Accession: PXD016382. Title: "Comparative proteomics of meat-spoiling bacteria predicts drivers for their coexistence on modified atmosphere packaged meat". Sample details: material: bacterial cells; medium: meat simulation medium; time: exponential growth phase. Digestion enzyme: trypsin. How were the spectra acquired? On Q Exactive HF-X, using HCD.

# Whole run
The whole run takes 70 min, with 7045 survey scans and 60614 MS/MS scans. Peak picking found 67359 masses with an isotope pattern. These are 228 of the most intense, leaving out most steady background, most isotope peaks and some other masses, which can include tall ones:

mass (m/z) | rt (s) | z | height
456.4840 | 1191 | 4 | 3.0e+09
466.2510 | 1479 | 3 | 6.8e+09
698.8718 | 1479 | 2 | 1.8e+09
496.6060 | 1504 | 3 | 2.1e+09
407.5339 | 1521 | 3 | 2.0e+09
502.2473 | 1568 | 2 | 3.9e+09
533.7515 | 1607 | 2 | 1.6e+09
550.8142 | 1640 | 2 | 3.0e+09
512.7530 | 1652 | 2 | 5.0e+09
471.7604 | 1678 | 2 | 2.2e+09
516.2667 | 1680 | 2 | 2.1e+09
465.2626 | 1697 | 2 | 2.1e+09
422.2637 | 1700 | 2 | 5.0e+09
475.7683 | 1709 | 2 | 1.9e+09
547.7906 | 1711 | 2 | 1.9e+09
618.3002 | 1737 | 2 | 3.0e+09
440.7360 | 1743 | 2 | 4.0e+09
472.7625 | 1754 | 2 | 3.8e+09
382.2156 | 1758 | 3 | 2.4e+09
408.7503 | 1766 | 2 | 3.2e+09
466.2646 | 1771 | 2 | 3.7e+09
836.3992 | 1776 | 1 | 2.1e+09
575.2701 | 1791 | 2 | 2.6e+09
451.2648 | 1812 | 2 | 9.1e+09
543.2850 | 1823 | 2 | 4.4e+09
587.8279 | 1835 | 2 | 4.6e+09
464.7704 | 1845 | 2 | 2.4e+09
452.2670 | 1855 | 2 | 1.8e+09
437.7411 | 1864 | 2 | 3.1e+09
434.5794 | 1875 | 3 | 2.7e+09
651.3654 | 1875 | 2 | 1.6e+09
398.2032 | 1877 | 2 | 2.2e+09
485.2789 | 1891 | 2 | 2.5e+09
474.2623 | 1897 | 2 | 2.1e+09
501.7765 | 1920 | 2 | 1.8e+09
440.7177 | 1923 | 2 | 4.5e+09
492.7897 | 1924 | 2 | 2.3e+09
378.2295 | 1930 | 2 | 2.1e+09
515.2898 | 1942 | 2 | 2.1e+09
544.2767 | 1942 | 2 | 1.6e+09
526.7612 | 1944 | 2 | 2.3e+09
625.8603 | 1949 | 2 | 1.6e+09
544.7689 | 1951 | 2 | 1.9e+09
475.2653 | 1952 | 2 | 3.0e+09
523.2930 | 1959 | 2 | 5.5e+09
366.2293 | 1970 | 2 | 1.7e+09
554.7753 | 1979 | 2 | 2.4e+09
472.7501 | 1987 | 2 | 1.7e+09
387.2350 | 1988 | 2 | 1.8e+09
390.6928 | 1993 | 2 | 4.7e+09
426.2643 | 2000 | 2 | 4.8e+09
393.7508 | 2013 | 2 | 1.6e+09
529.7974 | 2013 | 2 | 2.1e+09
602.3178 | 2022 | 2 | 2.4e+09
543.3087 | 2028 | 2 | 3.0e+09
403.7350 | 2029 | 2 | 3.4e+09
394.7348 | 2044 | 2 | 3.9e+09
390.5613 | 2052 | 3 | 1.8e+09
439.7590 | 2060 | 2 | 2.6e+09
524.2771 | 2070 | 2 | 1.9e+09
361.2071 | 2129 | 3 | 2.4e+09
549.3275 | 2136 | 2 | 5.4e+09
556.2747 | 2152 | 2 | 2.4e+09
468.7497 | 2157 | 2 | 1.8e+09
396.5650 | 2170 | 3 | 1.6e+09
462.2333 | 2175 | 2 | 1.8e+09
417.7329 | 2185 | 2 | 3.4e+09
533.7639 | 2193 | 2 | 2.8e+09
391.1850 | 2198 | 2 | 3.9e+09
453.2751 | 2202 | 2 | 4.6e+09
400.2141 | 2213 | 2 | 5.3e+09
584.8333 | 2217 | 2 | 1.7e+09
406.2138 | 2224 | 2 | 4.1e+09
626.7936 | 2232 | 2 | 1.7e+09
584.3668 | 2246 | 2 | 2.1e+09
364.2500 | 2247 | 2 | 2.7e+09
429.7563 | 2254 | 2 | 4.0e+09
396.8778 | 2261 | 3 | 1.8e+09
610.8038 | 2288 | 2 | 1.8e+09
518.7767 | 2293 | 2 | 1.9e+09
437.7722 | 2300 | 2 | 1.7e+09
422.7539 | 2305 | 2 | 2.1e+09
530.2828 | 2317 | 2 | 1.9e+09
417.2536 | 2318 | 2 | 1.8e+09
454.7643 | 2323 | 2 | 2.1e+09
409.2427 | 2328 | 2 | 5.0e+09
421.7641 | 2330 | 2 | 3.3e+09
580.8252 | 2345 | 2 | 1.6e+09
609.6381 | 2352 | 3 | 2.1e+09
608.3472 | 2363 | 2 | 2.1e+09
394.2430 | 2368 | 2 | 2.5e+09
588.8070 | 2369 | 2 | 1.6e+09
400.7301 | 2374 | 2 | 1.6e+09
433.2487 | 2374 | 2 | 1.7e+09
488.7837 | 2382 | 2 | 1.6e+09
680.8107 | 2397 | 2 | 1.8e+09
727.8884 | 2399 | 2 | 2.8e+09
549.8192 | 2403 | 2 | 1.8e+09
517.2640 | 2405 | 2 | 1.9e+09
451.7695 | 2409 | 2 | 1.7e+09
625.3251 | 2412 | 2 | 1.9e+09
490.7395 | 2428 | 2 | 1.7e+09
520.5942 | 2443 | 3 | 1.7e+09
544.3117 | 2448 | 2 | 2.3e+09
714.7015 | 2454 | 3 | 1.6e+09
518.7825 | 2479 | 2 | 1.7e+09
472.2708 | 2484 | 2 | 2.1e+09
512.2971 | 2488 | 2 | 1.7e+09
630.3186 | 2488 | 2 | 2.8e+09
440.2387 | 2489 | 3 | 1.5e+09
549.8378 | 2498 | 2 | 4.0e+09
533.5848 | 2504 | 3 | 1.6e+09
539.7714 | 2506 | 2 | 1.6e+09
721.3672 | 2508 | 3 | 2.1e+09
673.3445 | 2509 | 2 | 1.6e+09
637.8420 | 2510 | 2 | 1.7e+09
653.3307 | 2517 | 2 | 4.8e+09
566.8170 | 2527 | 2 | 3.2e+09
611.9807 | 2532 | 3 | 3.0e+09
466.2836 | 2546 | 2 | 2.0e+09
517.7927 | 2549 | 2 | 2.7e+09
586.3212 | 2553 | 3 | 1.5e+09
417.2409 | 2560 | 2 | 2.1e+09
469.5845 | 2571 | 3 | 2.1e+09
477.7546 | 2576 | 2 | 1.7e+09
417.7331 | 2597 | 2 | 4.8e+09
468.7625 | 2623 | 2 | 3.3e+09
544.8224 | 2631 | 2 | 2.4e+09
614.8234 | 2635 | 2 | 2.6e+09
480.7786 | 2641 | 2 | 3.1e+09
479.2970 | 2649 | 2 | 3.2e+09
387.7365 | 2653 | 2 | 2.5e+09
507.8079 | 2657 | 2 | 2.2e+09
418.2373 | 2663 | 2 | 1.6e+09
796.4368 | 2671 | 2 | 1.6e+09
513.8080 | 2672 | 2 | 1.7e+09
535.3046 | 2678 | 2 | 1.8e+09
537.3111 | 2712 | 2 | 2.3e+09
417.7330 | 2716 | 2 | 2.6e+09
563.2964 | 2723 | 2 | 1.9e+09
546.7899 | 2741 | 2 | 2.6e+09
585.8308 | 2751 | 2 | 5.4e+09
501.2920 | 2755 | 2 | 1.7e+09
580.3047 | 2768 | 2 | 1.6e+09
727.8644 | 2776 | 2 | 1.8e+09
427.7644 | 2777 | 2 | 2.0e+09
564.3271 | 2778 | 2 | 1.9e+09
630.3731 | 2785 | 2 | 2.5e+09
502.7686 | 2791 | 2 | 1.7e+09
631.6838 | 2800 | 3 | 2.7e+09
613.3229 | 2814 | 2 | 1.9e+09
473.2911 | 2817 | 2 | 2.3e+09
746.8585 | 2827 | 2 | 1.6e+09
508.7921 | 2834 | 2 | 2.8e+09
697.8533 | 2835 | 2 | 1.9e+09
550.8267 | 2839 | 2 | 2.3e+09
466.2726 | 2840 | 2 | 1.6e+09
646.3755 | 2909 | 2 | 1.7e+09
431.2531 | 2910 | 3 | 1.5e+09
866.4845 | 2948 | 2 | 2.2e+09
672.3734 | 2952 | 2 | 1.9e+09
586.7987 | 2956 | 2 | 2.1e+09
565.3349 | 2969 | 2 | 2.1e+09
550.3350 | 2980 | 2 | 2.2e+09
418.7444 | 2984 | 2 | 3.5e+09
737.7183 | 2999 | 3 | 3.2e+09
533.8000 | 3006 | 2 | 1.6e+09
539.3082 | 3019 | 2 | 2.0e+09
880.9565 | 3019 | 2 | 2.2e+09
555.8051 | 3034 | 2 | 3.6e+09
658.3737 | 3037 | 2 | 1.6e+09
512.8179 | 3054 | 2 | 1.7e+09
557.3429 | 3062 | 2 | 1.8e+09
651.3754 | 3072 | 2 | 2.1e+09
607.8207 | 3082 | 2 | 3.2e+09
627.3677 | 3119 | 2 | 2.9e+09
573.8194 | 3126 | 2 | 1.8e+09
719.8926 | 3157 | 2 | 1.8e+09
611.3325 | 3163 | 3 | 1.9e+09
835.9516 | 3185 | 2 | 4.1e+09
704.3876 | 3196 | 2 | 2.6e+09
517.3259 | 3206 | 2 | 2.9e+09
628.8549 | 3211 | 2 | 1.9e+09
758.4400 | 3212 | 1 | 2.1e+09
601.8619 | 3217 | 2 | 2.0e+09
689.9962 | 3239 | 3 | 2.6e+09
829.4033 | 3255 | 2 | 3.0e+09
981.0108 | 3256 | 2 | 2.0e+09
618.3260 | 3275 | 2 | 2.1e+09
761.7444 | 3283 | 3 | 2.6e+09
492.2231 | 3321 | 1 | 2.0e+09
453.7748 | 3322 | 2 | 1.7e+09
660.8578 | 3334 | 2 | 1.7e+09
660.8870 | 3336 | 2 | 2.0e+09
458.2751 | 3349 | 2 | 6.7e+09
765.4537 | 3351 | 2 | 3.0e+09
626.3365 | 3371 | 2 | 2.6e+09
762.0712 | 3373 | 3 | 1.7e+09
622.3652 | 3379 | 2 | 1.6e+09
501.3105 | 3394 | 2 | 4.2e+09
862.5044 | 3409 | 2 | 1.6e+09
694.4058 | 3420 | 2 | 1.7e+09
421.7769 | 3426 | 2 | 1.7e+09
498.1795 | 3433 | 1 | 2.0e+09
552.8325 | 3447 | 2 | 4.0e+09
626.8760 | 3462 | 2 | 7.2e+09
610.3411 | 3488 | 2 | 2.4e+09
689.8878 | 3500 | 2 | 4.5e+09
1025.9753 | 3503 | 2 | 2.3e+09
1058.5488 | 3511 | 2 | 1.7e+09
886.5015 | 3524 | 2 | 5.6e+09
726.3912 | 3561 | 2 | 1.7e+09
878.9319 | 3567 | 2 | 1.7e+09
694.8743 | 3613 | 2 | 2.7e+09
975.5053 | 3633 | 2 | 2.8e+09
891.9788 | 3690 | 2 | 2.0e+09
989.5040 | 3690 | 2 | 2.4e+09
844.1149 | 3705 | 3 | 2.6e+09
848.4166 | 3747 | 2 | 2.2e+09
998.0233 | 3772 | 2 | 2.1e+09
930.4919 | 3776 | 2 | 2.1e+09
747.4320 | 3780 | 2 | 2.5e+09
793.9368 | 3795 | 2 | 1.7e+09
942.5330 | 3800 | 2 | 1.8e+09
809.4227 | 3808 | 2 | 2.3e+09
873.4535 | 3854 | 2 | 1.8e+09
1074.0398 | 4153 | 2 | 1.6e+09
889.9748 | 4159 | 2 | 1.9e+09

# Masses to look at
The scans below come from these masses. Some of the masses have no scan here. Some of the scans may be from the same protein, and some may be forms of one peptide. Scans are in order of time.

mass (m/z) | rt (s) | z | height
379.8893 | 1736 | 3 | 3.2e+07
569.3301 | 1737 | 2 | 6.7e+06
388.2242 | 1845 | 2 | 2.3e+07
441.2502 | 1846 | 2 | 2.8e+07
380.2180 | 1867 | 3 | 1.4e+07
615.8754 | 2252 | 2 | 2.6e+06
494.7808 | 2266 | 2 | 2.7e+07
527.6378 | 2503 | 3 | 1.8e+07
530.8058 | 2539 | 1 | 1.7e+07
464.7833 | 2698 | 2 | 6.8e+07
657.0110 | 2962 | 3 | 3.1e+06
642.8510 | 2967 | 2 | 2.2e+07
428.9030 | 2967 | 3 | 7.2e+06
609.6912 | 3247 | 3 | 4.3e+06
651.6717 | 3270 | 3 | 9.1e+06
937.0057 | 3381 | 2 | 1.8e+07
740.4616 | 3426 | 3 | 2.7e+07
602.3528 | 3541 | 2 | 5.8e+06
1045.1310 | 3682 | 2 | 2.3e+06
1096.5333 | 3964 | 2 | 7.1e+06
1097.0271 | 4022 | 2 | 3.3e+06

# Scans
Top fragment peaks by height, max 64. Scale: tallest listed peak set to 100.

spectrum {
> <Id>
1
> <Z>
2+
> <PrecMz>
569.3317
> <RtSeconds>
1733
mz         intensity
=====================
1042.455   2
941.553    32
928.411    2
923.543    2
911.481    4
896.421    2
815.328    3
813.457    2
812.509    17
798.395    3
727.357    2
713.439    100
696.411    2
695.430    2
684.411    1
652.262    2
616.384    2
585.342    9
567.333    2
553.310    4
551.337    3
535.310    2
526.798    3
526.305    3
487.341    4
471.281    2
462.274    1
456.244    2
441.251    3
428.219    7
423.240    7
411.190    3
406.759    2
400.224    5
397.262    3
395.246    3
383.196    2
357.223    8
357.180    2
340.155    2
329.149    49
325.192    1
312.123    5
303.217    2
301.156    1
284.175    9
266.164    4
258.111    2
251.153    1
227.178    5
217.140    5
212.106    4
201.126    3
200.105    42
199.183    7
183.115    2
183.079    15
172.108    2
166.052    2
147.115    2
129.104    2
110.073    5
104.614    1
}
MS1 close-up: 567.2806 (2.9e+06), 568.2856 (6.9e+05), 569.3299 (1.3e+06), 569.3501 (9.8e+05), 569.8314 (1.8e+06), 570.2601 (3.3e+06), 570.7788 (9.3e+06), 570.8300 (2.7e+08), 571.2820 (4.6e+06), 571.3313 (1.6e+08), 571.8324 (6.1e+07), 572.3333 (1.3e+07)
Peak assignments: 147.115: y1 | 284.175: y2 | 727.357: y6 | 798.395: y7 | 911.481: y8 | 456.244: y8^2+ | 227.178: b2 | 129.104: y1-H2O | 266.164: y2-H2O | 199.183: a2 | 110.073: imm H
Best hit: LILASNNQHK
Est. probability: 90%

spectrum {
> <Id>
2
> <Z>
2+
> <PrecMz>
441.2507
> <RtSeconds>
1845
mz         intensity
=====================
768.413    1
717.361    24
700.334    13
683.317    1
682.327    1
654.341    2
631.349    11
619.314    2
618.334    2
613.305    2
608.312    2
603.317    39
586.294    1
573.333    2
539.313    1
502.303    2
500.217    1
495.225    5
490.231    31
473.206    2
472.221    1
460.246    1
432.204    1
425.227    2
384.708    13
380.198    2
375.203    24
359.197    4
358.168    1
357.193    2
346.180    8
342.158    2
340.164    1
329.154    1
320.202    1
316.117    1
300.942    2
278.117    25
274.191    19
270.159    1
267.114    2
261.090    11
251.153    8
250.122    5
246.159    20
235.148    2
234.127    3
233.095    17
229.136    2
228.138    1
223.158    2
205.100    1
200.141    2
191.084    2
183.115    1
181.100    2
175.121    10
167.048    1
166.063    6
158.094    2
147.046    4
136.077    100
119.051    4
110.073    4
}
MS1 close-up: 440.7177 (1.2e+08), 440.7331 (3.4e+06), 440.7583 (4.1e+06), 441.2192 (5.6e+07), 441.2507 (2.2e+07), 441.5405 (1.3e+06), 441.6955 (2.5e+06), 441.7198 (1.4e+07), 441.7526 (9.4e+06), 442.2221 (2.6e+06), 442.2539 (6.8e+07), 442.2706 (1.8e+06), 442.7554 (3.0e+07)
Peak assignments: 175.121: y1 | 274.191: y2 | 502.303: y4 | 631.349: y5 | 768.413: y6 | 384.708: y6^2+ | 251.153: b2 | 380.198: b3 | 608.312: b5 | 158.094: y1-NH3 | 223.158: a2 | 110.073: imm H
Best hit: IHELDVR
Est. probability: 98%
Probably co-isolated: YNIDEAR (2+, m/z 440.72): 246.159: y2 | 278.117: b2 | 375.203: y3 | 490.231: y4 | 603.317: y5 | 717.361: y6

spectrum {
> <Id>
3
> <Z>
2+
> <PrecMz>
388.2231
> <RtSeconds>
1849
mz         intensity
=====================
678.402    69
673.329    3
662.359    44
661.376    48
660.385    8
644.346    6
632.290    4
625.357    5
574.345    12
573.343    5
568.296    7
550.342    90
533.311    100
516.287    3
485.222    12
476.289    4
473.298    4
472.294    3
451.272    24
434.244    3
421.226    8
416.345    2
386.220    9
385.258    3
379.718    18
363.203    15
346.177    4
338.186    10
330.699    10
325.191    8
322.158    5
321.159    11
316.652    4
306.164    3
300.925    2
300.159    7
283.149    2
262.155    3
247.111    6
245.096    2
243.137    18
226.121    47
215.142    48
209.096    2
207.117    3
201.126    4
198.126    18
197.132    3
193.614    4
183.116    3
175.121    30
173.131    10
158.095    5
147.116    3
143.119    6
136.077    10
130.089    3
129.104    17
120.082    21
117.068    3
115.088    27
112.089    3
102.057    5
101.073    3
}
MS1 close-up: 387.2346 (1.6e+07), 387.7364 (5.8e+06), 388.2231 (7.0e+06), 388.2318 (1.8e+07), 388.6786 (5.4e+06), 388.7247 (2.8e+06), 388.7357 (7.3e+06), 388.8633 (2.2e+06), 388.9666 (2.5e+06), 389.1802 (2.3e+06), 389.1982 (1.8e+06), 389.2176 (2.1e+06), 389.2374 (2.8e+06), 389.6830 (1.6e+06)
Peak assignments: 175.121: y1 | 262.155: y2 | 363.203: y3 | 476.289: y4 | 533.311: y5 | 662.359: y6 | 243.137: b2 | 300.159: b3 | 158.095: y1-NH3 | 346.177: y3-NH3 | 516.287: y5-NH3 | 644.346: y6-H2O | 215.142: a2 | 102.057: imm E | 112.089: imm R-NH3
Best hit: LEGITSR
Est. probability: 99%

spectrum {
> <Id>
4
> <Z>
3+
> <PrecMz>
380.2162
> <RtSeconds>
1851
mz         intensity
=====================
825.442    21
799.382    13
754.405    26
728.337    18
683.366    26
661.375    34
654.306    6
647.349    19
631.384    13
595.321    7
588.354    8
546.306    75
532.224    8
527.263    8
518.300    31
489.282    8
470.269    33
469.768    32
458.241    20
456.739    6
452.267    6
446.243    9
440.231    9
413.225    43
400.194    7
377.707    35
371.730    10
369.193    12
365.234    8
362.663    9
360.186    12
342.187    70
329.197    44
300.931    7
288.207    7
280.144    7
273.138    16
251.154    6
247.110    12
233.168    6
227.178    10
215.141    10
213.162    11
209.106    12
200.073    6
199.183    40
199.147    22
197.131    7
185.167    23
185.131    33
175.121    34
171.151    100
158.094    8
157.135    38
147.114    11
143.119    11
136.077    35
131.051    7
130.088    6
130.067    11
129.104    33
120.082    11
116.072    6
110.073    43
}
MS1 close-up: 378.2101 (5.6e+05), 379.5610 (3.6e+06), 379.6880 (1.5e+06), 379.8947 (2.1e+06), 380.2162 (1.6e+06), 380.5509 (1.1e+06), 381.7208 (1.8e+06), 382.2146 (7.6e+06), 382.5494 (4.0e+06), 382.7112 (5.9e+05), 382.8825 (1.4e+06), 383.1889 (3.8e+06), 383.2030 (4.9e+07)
Peak assignments: 147.114: y1 | 527.263: y4 | 728.337: y6 | 799.382: y7 | 400.194: y7^2+ | 456.739: y8^2+ | 227.178: b2 | 129.104: y1-H2O | 130.088: y1-NH3 | 199.183: a2 | 110.073: imm H
Best hit: LILASNN[Deamidated]QHK
Est. probability: 45%
Alternatives: LILASNNQ[Deamidated]HK (confidence 15%)

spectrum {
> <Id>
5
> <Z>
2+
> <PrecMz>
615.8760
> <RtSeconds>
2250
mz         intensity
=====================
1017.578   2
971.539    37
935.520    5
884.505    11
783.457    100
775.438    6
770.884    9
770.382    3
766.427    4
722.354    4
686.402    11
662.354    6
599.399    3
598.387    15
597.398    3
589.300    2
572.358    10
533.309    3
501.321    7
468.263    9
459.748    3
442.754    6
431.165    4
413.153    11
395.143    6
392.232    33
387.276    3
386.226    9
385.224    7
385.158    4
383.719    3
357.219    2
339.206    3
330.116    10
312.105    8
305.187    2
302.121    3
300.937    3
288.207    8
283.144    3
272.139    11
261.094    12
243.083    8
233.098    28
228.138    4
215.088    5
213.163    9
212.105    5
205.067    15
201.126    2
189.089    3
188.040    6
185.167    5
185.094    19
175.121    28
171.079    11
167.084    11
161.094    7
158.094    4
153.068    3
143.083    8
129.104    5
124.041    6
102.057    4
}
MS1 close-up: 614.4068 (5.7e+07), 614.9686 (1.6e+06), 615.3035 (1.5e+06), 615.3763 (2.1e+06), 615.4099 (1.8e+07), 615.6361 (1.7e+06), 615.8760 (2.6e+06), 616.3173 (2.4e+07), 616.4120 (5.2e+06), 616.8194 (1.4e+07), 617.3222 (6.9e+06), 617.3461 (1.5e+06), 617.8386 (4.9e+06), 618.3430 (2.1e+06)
Peak assignments: 175.121: y1 | 533.309: y5 | 662.354: y6 | 775.438: y7 | 1017.578: y9 | 213.163: b2 | 158.094: y1-NH3 | 185.167: a2 | 102.057: imm E
Best hit: VLNKLEGITSR as its M+1 isotope
Est. probability: 75%

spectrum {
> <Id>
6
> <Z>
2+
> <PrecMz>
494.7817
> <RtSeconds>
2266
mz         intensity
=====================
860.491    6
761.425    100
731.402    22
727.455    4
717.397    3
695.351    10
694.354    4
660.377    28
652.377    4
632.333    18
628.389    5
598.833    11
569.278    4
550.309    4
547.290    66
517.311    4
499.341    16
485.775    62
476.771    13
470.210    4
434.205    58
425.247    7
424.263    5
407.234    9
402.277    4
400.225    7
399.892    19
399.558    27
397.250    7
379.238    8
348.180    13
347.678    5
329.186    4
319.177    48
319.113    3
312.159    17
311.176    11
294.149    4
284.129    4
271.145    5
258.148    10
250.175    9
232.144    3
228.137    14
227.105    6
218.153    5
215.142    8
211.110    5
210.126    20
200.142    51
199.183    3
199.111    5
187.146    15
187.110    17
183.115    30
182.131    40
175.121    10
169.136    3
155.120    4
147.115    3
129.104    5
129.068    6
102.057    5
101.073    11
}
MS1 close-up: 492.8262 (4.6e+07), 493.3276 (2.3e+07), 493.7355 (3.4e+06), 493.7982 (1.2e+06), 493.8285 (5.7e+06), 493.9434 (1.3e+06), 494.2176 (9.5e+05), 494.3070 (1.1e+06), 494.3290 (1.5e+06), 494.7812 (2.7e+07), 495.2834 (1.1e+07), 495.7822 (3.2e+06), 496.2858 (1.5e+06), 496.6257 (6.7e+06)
Peak assignments: 175.121: y1 | 232.144: y2 | 319.177: y3 | 434.205: y4 | 547.290: y5 | 660.377: y6 | 761.425: y7 | 860.491: y8 | 228.137: b2 | 329.186: b3 | 210.126: b2-H2O | 211.110: b2-NH3 | 311.176: b3-H2O | 312.159: b3-NH3 | 424.263: b4-H2O | 425.247: b4-NH3 | 652.377: b6-H2O | 101.073: a1 | 200.142: a2 | 485.775: prec-H2O^2+ | 187.146: TL-CO internal | 215.142: TL internal
Best hit: QVTLIDSGR
Est. probability: 99%

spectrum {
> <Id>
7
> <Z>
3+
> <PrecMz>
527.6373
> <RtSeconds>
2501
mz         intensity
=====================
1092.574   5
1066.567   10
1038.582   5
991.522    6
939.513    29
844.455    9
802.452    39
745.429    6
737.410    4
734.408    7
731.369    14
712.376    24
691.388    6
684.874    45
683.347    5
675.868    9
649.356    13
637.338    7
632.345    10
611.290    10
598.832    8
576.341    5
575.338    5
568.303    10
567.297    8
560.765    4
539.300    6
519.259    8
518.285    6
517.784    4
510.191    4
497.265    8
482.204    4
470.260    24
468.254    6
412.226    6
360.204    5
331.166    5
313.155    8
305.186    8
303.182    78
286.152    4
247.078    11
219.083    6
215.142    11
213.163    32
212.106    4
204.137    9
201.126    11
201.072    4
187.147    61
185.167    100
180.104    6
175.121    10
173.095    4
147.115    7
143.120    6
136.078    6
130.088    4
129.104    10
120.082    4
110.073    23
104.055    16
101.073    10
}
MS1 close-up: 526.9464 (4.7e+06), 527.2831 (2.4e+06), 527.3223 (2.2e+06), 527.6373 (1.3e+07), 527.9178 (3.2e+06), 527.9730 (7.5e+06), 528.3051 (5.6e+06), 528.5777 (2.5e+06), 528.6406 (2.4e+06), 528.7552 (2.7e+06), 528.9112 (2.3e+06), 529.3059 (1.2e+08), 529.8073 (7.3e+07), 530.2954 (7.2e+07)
Peak assignments: 175.121: y1 | 303.182: y2 | 519.259: y4 | 632.345: y5 | 745.429: y6 | 802.452: y7 | 939.513: y8 | 470.260: y8^2+ | 1038.582: y9 | 598.832: y11^2+ | 649.356: y12^2+ | 684.874: y13^2+ | 734.408: y14^2+ | 213.163: b2 | 286.152: y2-NH3 | 675.868: y13-H2O^2+ | 185.167: a2 | 173.095: AT internal | 187.147: IT-CO internal | 201.126: TV internal | 215.142: IT internal | 331.166: ATGT internal | 101.073: imm Q | 110.073: imm H
Best hit: LVATGTVHGLITDQR
Est. probability: 99%

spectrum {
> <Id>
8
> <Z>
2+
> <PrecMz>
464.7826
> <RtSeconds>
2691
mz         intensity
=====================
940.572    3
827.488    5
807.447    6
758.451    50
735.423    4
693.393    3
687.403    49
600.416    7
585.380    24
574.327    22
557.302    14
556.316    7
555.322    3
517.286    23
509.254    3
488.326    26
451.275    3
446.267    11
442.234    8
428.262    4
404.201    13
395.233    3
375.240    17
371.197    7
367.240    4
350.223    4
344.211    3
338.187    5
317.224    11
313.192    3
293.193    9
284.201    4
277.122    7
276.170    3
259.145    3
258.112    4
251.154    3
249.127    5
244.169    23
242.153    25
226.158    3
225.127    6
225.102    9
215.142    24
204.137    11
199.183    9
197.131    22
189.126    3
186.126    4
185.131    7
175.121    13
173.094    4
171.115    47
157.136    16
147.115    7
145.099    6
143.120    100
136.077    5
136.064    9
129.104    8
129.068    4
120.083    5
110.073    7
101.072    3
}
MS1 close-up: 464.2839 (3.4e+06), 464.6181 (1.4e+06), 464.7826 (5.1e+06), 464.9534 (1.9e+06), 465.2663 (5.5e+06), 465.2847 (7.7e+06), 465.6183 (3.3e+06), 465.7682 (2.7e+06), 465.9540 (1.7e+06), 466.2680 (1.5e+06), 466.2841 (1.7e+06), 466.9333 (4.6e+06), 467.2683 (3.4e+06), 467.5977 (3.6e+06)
Peak assignments: 147.115: y1 | 204.137: y2 | 317.224: y3 | 446.267: y4 | 574.327: y5 | 344.211: y6^2+ | 758.451: y7 | 171.115: b2 | 242.153: b3 | 129.104: y1-H2O | 186.126: y2-H2O | 556.316: y5-H2O | 557.302: y5-NH3 | 143.120: a2 | 157.136: LA-CO internal | 185.131: LA internal | 258.112: QE internal | 313.192: ALQ internal | 371.197: LQE internal | 442.234: ALQE internal | 101.072: imm Q
Best hit: GLALQELGK
Est. probability: 99%

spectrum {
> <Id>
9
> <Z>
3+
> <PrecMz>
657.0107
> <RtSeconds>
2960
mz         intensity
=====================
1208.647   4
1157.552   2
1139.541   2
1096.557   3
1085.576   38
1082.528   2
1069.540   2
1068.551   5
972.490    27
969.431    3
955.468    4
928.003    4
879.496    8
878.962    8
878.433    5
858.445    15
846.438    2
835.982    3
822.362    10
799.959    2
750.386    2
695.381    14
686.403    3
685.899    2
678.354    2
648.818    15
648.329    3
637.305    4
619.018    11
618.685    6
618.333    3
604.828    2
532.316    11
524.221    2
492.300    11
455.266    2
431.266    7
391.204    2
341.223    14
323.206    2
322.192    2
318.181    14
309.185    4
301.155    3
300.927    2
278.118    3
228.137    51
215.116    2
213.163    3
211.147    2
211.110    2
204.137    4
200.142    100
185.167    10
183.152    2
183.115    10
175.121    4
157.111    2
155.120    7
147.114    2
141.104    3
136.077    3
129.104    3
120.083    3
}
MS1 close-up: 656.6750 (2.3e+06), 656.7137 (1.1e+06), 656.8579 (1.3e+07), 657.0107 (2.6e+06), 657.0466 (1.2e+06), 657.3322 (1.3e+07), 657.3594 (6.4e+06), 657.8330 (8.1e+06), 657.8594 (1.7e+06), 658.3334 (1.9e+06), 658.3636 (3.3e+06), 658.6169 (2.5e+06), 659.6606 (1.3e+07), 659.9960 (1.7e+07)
Peak assignments: -
Best hit: unassigned

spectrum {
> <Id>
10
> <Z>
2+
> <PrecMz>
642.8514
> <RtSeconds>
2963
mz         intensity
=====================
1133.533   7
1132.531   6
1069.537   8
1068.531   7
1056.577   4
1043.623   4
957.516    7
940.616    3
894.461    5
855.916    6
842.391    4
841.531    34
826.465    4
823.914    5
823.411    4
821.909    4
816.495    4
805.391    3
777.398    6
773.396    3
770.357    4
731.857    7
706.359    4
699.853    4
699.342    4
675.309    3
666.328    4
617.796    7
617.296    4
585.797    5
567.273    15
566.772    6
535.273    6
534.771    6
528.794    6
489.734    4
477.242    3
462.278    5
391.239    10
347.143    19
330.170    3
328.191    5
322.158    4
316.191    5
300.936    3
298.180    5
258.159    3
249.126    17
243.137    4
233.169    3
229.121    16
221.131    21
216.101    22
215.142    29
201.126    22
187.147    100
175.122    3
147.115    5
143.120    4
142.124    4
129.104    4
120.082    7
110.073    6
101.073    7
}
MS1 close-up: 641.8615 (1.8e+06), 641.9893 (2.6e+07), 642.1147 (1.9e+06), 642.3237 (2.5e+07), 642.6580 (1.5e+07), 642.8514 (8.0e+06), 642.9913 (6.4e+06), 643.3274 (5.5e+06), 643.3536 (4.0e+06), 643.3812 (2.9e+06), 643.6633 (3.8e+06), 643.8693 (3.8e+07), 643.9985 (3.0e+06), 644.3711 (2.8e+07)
Peak assignments: 147.115: y1 | 391.239: y3 | 462.278: y4 | 826.465: y7 | 957.516: y8 | 1056.577: y9 | 528.794: y9^2+ | 229.121: b2 | 328.191: b3 | 894.461: b8 | 129.104: y1-H2O | 201.126: a2 | 110.073: imm H | 120.082: imm F
Best hit: DIVMNHLAPFK
Est. probability: 99%

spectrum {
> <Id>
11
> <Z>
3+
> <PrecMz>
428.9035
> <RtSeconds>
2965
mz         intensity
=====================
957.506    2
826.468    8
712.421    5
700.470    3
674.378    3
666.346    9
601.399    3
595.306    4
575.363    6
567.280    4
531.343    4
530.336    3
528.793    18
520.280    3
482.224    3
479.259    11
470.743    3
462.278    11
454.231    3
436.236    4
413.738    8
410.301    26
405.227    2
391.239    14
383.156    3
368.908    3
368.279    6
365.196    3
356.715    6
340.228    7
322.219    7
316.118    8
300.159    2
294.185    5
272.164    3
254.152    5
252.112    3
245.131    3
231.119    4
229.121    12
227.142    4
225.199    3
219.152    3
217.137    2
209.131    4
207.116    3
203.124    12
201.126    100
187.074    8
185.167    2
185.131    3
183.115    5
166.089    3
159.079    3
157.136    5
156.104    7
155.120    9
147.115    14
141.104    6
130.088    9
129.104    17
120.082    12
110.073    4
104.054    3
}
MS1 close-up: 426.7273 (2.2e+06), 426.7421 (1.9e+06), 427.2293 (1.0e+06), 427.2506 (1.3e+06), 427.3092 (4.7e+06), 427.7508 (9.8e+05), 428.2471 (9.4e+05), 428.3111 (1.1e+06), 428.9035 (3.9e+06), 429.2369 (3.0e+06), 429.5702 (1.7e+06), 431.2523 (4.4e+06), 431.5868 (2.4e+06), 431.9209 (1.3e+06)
The same neutral mass as scan 10, in a different charge state and at about the same time. Shared peaks include that scan's b2, y1, y3, y4, y7, y8 and y9^2+.
Peak assignments: 147.115: y1 | 294.185: y2 | 391.239: y3 | 462.278: y4 | 575.363: y5 | 712.421: y6 | 356.715: y6^2+ | 826.468: y7 | 413.738: y7^2+ | 957.506: y8 | 479.259: y8^2+ | 528.793: y9^2+ | 229.121: b2 | 129.104: y1-H2O | 130.088: y1-NH3 | 405.227: y7-NH3^2+ | 470.743: y8-NH3^2+ | 520.280: y9-NH3^2+ | 201.126: a2 | 157.136: LA-CO internal | 185.131: LA internal | 203.124: VM-CO internal | 217.137: PF-CO internal | 231.119: VM internal | 245.131: PF internal | 252.112: NH internal | 365.196: NHL internal | 383.156: MNH internal | 436.236: NHLA internal | 482.224: VMNH internal | 104.054: imm M | 110.073: imm H | 120.082: imm F
Best hit: DIVMNHLAPFK
Est. probability: 99%

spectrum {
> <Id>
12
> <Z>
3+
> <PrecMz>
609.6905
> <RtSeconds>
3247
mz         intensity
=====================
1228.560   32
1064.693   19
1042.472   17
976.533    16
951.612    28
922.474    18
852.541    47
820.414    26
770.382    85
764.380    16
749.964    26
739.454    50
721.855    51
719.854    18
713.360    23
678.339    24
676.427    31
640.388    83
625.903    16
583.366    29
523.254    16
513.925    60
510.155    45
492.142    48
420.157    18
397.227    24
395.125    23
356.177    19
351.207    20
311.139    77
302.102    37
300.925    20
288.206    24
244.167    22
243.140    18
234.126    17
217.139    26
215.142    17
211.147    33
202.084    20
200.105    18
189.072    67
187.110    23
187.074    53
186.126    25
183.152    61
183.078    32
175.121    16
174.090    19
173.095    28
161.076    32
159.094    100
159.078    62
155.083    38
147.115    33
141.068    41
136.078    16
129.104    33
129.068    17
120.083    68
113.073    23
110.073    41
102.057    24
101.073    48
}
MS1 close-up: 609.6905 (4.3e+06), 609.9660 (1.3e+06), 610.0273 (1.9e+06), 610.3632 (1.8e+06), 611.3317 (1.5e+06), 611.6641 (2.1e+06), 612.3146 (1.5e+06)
Peak assignments: 147.115: y1 | 244.167: y2 | 583.366: y5 | 640.388: y6 | 739.454: y7 | 852.541: y8 | 951.612: y9 | 1064.693: y10 | 625.903: y12^2+ | 676.427: y13^2+ | 749.964: y14^2+ | 129.104: y1-H2O | 183.078: b2-H2O | 311.139: b3-H2O | 102.057: a1 | 173.095: a2 | 397.227: GPNK internal | 101.073: imm Q | 120.083: imm F
Best hit: EAQFTSVLVLVGPNKPK
Est. probability: 99%

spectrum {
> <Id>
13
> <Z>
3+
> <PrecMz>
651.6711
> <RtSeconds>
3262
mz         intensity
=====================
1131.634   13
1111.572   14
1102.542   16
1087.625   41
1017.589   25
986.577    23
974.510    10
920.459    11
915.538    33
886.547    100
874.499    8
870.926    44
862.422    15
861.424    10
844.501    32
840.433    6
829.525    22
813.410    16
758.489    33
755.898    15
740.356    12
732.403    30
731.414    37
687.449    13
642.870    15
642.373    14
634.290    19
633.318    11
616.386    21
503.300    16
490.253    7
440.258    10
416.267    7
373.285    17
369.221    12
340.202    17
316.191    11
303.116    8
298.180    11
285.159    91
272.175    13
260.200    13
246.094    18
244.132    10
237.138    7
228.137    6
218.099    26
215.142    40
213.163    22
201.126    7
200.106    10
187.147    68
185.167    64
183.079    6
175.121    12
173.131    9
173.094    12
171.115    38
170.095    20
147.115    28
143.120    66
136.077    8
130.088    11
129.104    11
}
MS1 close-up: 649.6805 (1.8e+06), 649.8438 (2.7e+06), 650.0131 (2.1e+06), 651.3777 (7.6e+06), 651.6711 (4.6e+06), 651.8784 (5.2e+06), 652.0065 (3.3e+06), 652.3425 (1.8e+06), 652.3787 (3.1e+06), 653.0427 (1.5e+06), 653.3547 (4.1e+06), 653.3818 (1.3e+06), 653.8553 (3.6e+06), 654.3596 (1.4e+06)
Peak assignments: 175.121: y1 | 272.175: y2 | 490.253: y4 | 861.424: y7 | 974.510: y8 | 1111.572: y9 | 755.898: y13^2+ | 813.410: y14^2+ | 870.926: y15^2+ | 920.459: y16^2+ | 213.163: b2 | 185.167: a2
Best hit: IVDN[Deamidated]GTLQHLEEISMPR
Est. probability: 99%

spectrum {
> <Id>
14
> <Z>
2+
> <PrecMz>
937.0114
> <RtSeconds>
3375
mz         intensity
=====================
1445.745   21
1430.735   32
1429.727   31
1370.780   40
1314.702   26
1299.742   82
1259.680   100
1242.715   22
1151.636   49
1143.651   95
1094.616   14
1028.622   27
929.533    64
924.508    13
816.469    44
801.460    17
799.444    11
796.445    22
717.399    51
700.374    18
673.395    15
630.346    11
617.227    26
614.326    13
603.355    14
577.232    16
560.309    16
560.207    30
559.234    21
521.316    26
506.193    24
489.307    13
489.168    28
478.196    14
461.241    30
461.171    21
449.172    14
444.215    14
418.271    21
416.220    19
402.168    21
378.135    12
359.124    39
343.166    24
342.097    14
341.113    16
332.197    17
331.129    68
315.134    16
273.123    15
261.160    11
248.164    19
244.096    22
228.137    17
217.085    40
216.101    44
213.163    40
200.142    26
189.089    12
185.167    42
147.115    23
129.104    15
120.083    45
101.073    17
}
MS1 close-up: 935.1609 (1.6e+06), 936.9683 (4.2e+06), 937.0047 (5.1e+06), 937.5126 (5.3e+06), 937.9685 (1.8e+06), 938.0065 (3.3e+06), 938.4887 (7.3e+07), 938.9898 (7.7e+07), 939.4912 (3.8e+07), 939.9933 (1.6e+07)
Peak assignments: 147.115: y1 | 261.160: y2 | 332.197: y3 | 461.241: y4 | 560.309: y5 | 673.395: y6 | 801.460: y7 | 1259.680: y11 | 630.346: y11^2+ | 1445.745: y13 | 213.163: b2 | 614.326: b6 | 129.104: y1-H2O | 444.215: y4-NH3 | 185.167: a2 | 273.123: SQG internal | 315.134: QGE internal | 402.168: SQGE internal | 700.374: PDFVQL internal | 101.073: imm Q | 120.083: imm F
Best hit: VLSQGEPDFVQLVEANK
Est. probability: 90%

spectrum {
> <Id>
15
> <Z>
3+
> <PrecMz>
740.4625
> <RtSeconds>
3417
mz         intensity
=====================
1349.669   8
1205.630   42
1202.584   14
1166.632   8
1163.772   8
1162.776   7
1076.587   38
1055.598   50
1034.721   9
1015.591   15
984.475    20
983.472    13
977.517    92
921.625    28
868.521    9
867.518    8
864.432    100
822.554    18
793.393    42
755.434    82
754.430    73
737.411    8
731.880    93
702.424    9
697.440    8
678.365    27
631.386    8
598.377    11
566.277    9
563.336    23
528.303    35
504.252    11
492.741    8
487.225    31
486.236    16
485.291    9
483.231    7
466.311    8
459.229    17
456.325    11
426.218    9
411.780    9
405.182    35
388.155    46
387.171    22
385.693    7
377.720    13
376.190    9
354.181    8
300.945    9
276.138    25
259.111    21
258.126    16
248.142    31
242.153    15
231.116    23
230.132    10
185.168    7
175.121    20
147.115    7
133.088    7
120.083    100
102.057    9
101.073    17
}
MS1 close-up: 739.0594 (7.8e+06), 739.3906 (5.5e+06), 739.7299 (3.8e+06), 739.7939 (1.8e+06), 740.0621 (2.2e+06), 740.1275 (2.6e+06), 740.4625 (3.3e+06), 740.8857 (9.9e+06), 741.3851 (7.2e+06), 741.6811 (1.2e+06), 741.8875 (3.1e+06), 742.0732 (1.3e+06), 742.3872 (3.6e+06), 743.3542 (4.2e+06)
Peak assignments: 147.115: y1 | 631.386: y6 | 702.424: y7 | 1055.598: y11 | 528.303: y11^2+ | 456.325: b4 | 822.554: b8 | 411.780: b8^2+ | 921.625: b9 | 1162.776: b11 | 1166.632: y12-NH3 | 101.073: imm Q | 1163.772: b11 13C
Best hit: KLTIPVIGVIQPGAQAAQLATK as its M+2 isotope
Est. probability: 85%

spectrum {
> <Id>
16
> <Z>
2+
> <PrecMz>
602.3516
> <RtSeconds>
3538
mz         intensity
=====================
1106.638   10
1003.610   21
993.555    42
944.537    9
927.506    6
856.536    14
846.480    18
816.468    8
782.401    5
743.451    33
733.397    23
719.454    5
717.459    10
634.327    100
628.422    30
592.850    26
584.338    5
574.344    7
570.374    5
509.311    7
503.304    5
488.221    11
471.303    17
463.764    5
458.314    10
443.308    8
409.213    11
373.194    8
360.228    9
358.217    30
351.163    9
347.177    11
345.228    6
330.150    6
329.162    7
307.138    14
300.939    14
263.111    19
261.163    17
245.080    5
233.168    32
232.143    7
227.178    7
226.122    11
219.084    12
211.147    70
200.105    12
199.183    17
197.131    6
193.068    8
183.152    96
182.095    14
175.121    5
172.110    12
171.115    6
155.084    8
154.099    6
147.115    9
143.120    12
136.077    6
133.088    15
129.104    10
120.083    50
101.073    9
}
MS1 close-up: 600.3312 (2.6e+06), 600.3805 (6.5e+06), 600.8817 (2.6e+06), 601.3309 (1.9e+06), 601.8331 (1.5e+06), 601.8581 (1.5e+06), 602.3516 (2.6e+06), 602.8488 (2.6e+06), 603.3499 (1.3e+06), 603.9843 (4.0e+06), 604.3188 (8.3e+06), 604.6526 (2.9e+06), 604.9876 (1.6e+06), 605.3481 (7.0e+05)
Peak assignments: 147.115: y1 | 409.213: y3 | 634.327: y5 | 733.397: y6 | 846.480: y7 | 993.555: y8 | 1106.638: y9 | 211.147: b2 | 358.217: b3 | 471.303: b4 | 570.374: b5 | 129.104: y1-H2O | 183.152: a2 | 443.308: a4 | 197.131: VP internal | 226.122: PQ internal | 233.168: LF-CO internal | 261.163: LF internal | 373.194: PQF internal | 488.221: PQFD internal | 101.073: imm Q | 120.083: imm F
Best hit: PLFLVPQFDK
Est. probability: 99%

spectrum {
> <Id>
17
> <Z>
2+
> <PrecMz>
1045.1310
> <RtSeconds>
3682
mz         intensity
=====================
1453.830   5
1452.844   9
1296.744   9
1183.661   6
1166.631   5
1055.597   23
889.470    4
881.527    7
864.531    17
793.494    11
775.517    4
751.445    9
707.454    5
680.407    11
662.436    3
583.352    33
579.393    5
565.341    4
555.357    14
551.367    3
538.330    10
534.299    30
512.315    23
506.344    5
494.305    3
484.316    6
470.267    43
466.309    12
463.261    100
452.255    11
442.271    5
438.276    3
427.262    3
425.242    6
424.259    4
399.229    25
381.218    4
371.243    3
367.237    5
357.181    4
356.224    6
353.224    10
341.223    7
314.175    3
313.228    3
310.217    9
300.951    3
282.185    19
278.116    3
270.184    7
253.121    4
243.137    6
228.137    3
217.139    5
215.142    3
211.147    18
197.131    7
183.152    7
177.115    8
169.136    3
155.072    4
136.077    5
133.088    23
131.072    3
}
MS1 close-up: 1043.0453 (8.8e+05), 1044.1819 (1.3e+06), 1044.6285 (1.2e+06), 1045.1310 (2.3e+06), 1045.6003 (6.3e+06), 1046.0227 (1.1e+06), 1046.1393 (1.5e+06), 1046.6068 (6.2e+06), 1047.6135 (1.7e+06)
Peak assignments: 1055.597: y11 | 1183.661: y12 | 1296.744: y13 | 1452.844: y15 | 881.527: y18^2+ | 215.142: b2 | 1166.631: y12-NH3 | 197.131: b2-H2O | 310.217: b3-H2O | 506.344: b5-H2O | 775.517: b8-H2O
Best hit: LTIPVIGVIQPGAQAAQLATK
Est. probability: 90%

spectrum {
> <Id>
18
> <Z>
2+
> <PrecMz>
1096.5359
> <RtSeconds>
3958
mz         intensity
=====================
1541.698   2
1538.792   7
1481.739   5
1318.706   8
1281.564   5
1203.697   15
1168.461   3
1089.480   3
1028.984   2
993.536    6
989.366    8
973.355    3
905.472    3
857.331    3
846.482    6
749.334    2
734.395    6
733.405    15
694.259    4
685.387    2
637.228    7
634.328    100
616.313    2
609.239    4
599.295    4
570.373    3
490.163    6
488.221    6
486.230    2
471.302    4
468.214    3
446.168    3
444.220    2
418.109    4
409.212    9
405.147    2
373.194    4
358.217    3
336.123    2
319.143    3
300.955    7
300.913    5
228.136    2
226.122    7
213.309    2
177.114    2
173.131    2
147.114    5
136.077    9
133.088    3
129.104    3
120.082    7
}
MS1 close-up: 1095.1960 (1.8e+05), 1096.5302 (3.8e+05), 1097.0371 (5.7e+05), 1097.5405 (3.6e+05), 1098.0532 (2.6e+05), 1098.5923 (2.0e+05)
Against scan 16, this peptide measures about 988.37 Da heavier. Recurring here: that scan's y1, y3, y5, y6, y7 and y8.
Peak assignments: 147.114: y1 | 409.212: y3 | 634.328: y5 | 733.405: y6 | 846.482: y7 | 993.536: y8 | 1203.697: y10 | 1318.706: y11 | 1481.739: y12 | 1538.792: y13 | 336.123: b3 | 989.366: b9 | 129.104: y1-H2O | 616.313: y5-H2O | 490.163: b5-NH3 | 637.228: b6-NH3 | 694.259: b7-NH3 | 857.331: b8-NH3 | 1541.698: b14-NH3 | 226.122: PQ internal | 319.143: NGF internal | 358.217: PLF internal | 373.194: PQF internal | 471.302: PLFL internal | 488.221: PQFD internal | 570.373: PLFLV internal | 120.082: imm F | 136.077: imm Y
Best hit: YGDNGFGYDPLFLVPQFDK
Est. probability: 99%

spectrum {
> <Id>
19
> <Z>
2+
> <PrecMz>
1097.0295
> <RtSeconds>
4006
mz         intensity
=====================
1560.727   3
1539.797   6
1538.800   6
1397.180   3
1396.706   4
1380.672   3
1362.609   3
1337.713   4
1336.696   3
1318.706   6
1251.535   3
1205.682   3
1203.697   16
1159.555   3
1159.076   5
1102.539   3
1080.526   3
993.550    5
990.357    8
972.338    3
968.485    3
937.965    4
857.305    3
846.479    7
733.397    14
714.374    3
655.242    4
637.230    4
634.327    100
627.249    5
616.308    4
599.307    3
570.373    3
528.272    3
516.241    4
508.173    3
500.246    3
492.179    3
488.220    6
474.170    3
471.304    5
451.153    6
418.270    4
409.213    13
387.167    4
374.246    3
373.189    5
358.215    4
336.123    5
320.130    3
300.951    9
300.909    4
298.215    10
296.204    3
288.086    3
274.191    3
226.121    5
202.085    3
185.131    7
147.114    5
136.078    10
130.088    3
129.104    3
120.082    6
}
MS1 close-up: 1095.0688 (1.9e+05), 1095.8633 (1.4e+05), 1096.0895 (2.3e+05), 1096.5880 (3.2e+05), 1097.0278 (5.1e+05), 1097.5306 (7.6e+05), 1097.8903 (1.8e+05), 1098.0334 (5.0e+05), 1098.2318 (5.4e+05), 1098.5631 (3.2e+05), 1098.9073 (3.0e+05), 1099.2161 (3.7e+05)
Compared with scan 18, the neutral mass is about 0.99 Da heavier. The peaks in common include that scan's y3, y5, y6, y7, y8, y10, y11 and y13. Moved by the same mass: scan 18's b9 to 990.357.
Peak assignments: 147.114: y1 | 409.213: y3 | 634.327: y5 | 733.397: y6 | 846.479: y7 | 993.550: y8 | 1203.697: y10 | 1318.706: y11 | 1538.800: y13 | 336.123: b3 | 451.153: b4 | 508.173: b5 | 655.242: b6 | 990.357: b9 | 129.104: y1-H2O | 130.088: y1-NH3 | 616.308: y5-H2O | 637.230: b6-H2O | 972.338: b9-H2O | 627.249: a6 | 226.121: PQ internal | 288.086: GDN[Deamidated] internal | 320.130: N[Deamidated]GF internal | 358.215: PLF internal | 373.189: PQF internal | 374.246: LFL internal | 471.304: PLFL internal | 488.220: PQFD internal | 570.373: PLFLV internal | 120.082: imm F | 136.078: imm Y | 1539.797: y13 13C
Best hit: YGDN[Deamidated]GFGYDPLFLVPQFDK
Est. probability: 99%

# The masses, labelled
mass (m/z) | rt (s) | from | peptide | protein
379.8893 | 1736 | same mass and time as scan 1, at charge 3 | LILASNNQHK | murI
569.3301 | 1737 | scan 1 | LILASNNQHK | murI
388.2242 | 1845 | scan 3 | LEGITSR | murI
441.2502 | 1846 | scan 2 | IHELDVR | murI
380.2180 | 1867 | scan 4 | LILASNN[Deamidated]QHK (only a guess) | murI, if the peptide is right
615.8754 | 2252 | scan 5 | VLNKLEGITSR as its M+1 isotope (uncertain) | murI, if the peptide is right
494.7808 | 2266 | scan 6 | QVTLIDSGR | a variant or close relative of murI
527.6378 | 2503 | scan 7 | LVATGTVHGLITDQR | murI
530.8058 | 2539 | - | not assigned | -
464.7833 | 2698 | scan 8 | GLALQELGK | murI
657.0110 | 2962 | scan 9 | not assigned | -
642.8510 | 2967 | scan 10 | DIVMNHLAPFK | murI
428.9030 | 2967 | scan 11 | DIVMNHLAPFK | murI
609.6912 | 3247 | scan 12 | EAQFTSVLVLVGPNKPK | murI
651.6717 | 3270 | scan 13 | IVDN[Deamidated]GTLQHLEEISMPR | murI
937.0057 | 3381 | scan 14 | VLSQGEPDFVQLVEANK | murI
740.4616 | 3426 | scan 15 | KLTIPVIGVIQPGAQAAQLATK as its M+2 isotope | murI
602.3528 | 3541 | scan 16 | PLFLVPQFDK | murI
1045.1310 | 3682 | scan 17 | LTIPVIGVIQPGAQAAQLATK | murI
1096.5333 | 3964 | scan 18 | YGDNGFGYDPLFLVPQFDK | murI
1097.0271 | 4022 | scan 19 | YGDN[Deamidated]GFGYDPLFLVPQFDK | murI

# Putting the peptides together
- Scans 1, 2, 3, 6, 7, 8, 10, 11, 12, 13, 14, 15, 16, 17, 18 and 19: 14 peptides of Multifunctional fusion protein (murI, A0ABP2B836) or of its close relatives. Scans 4 and 5 may belong here too.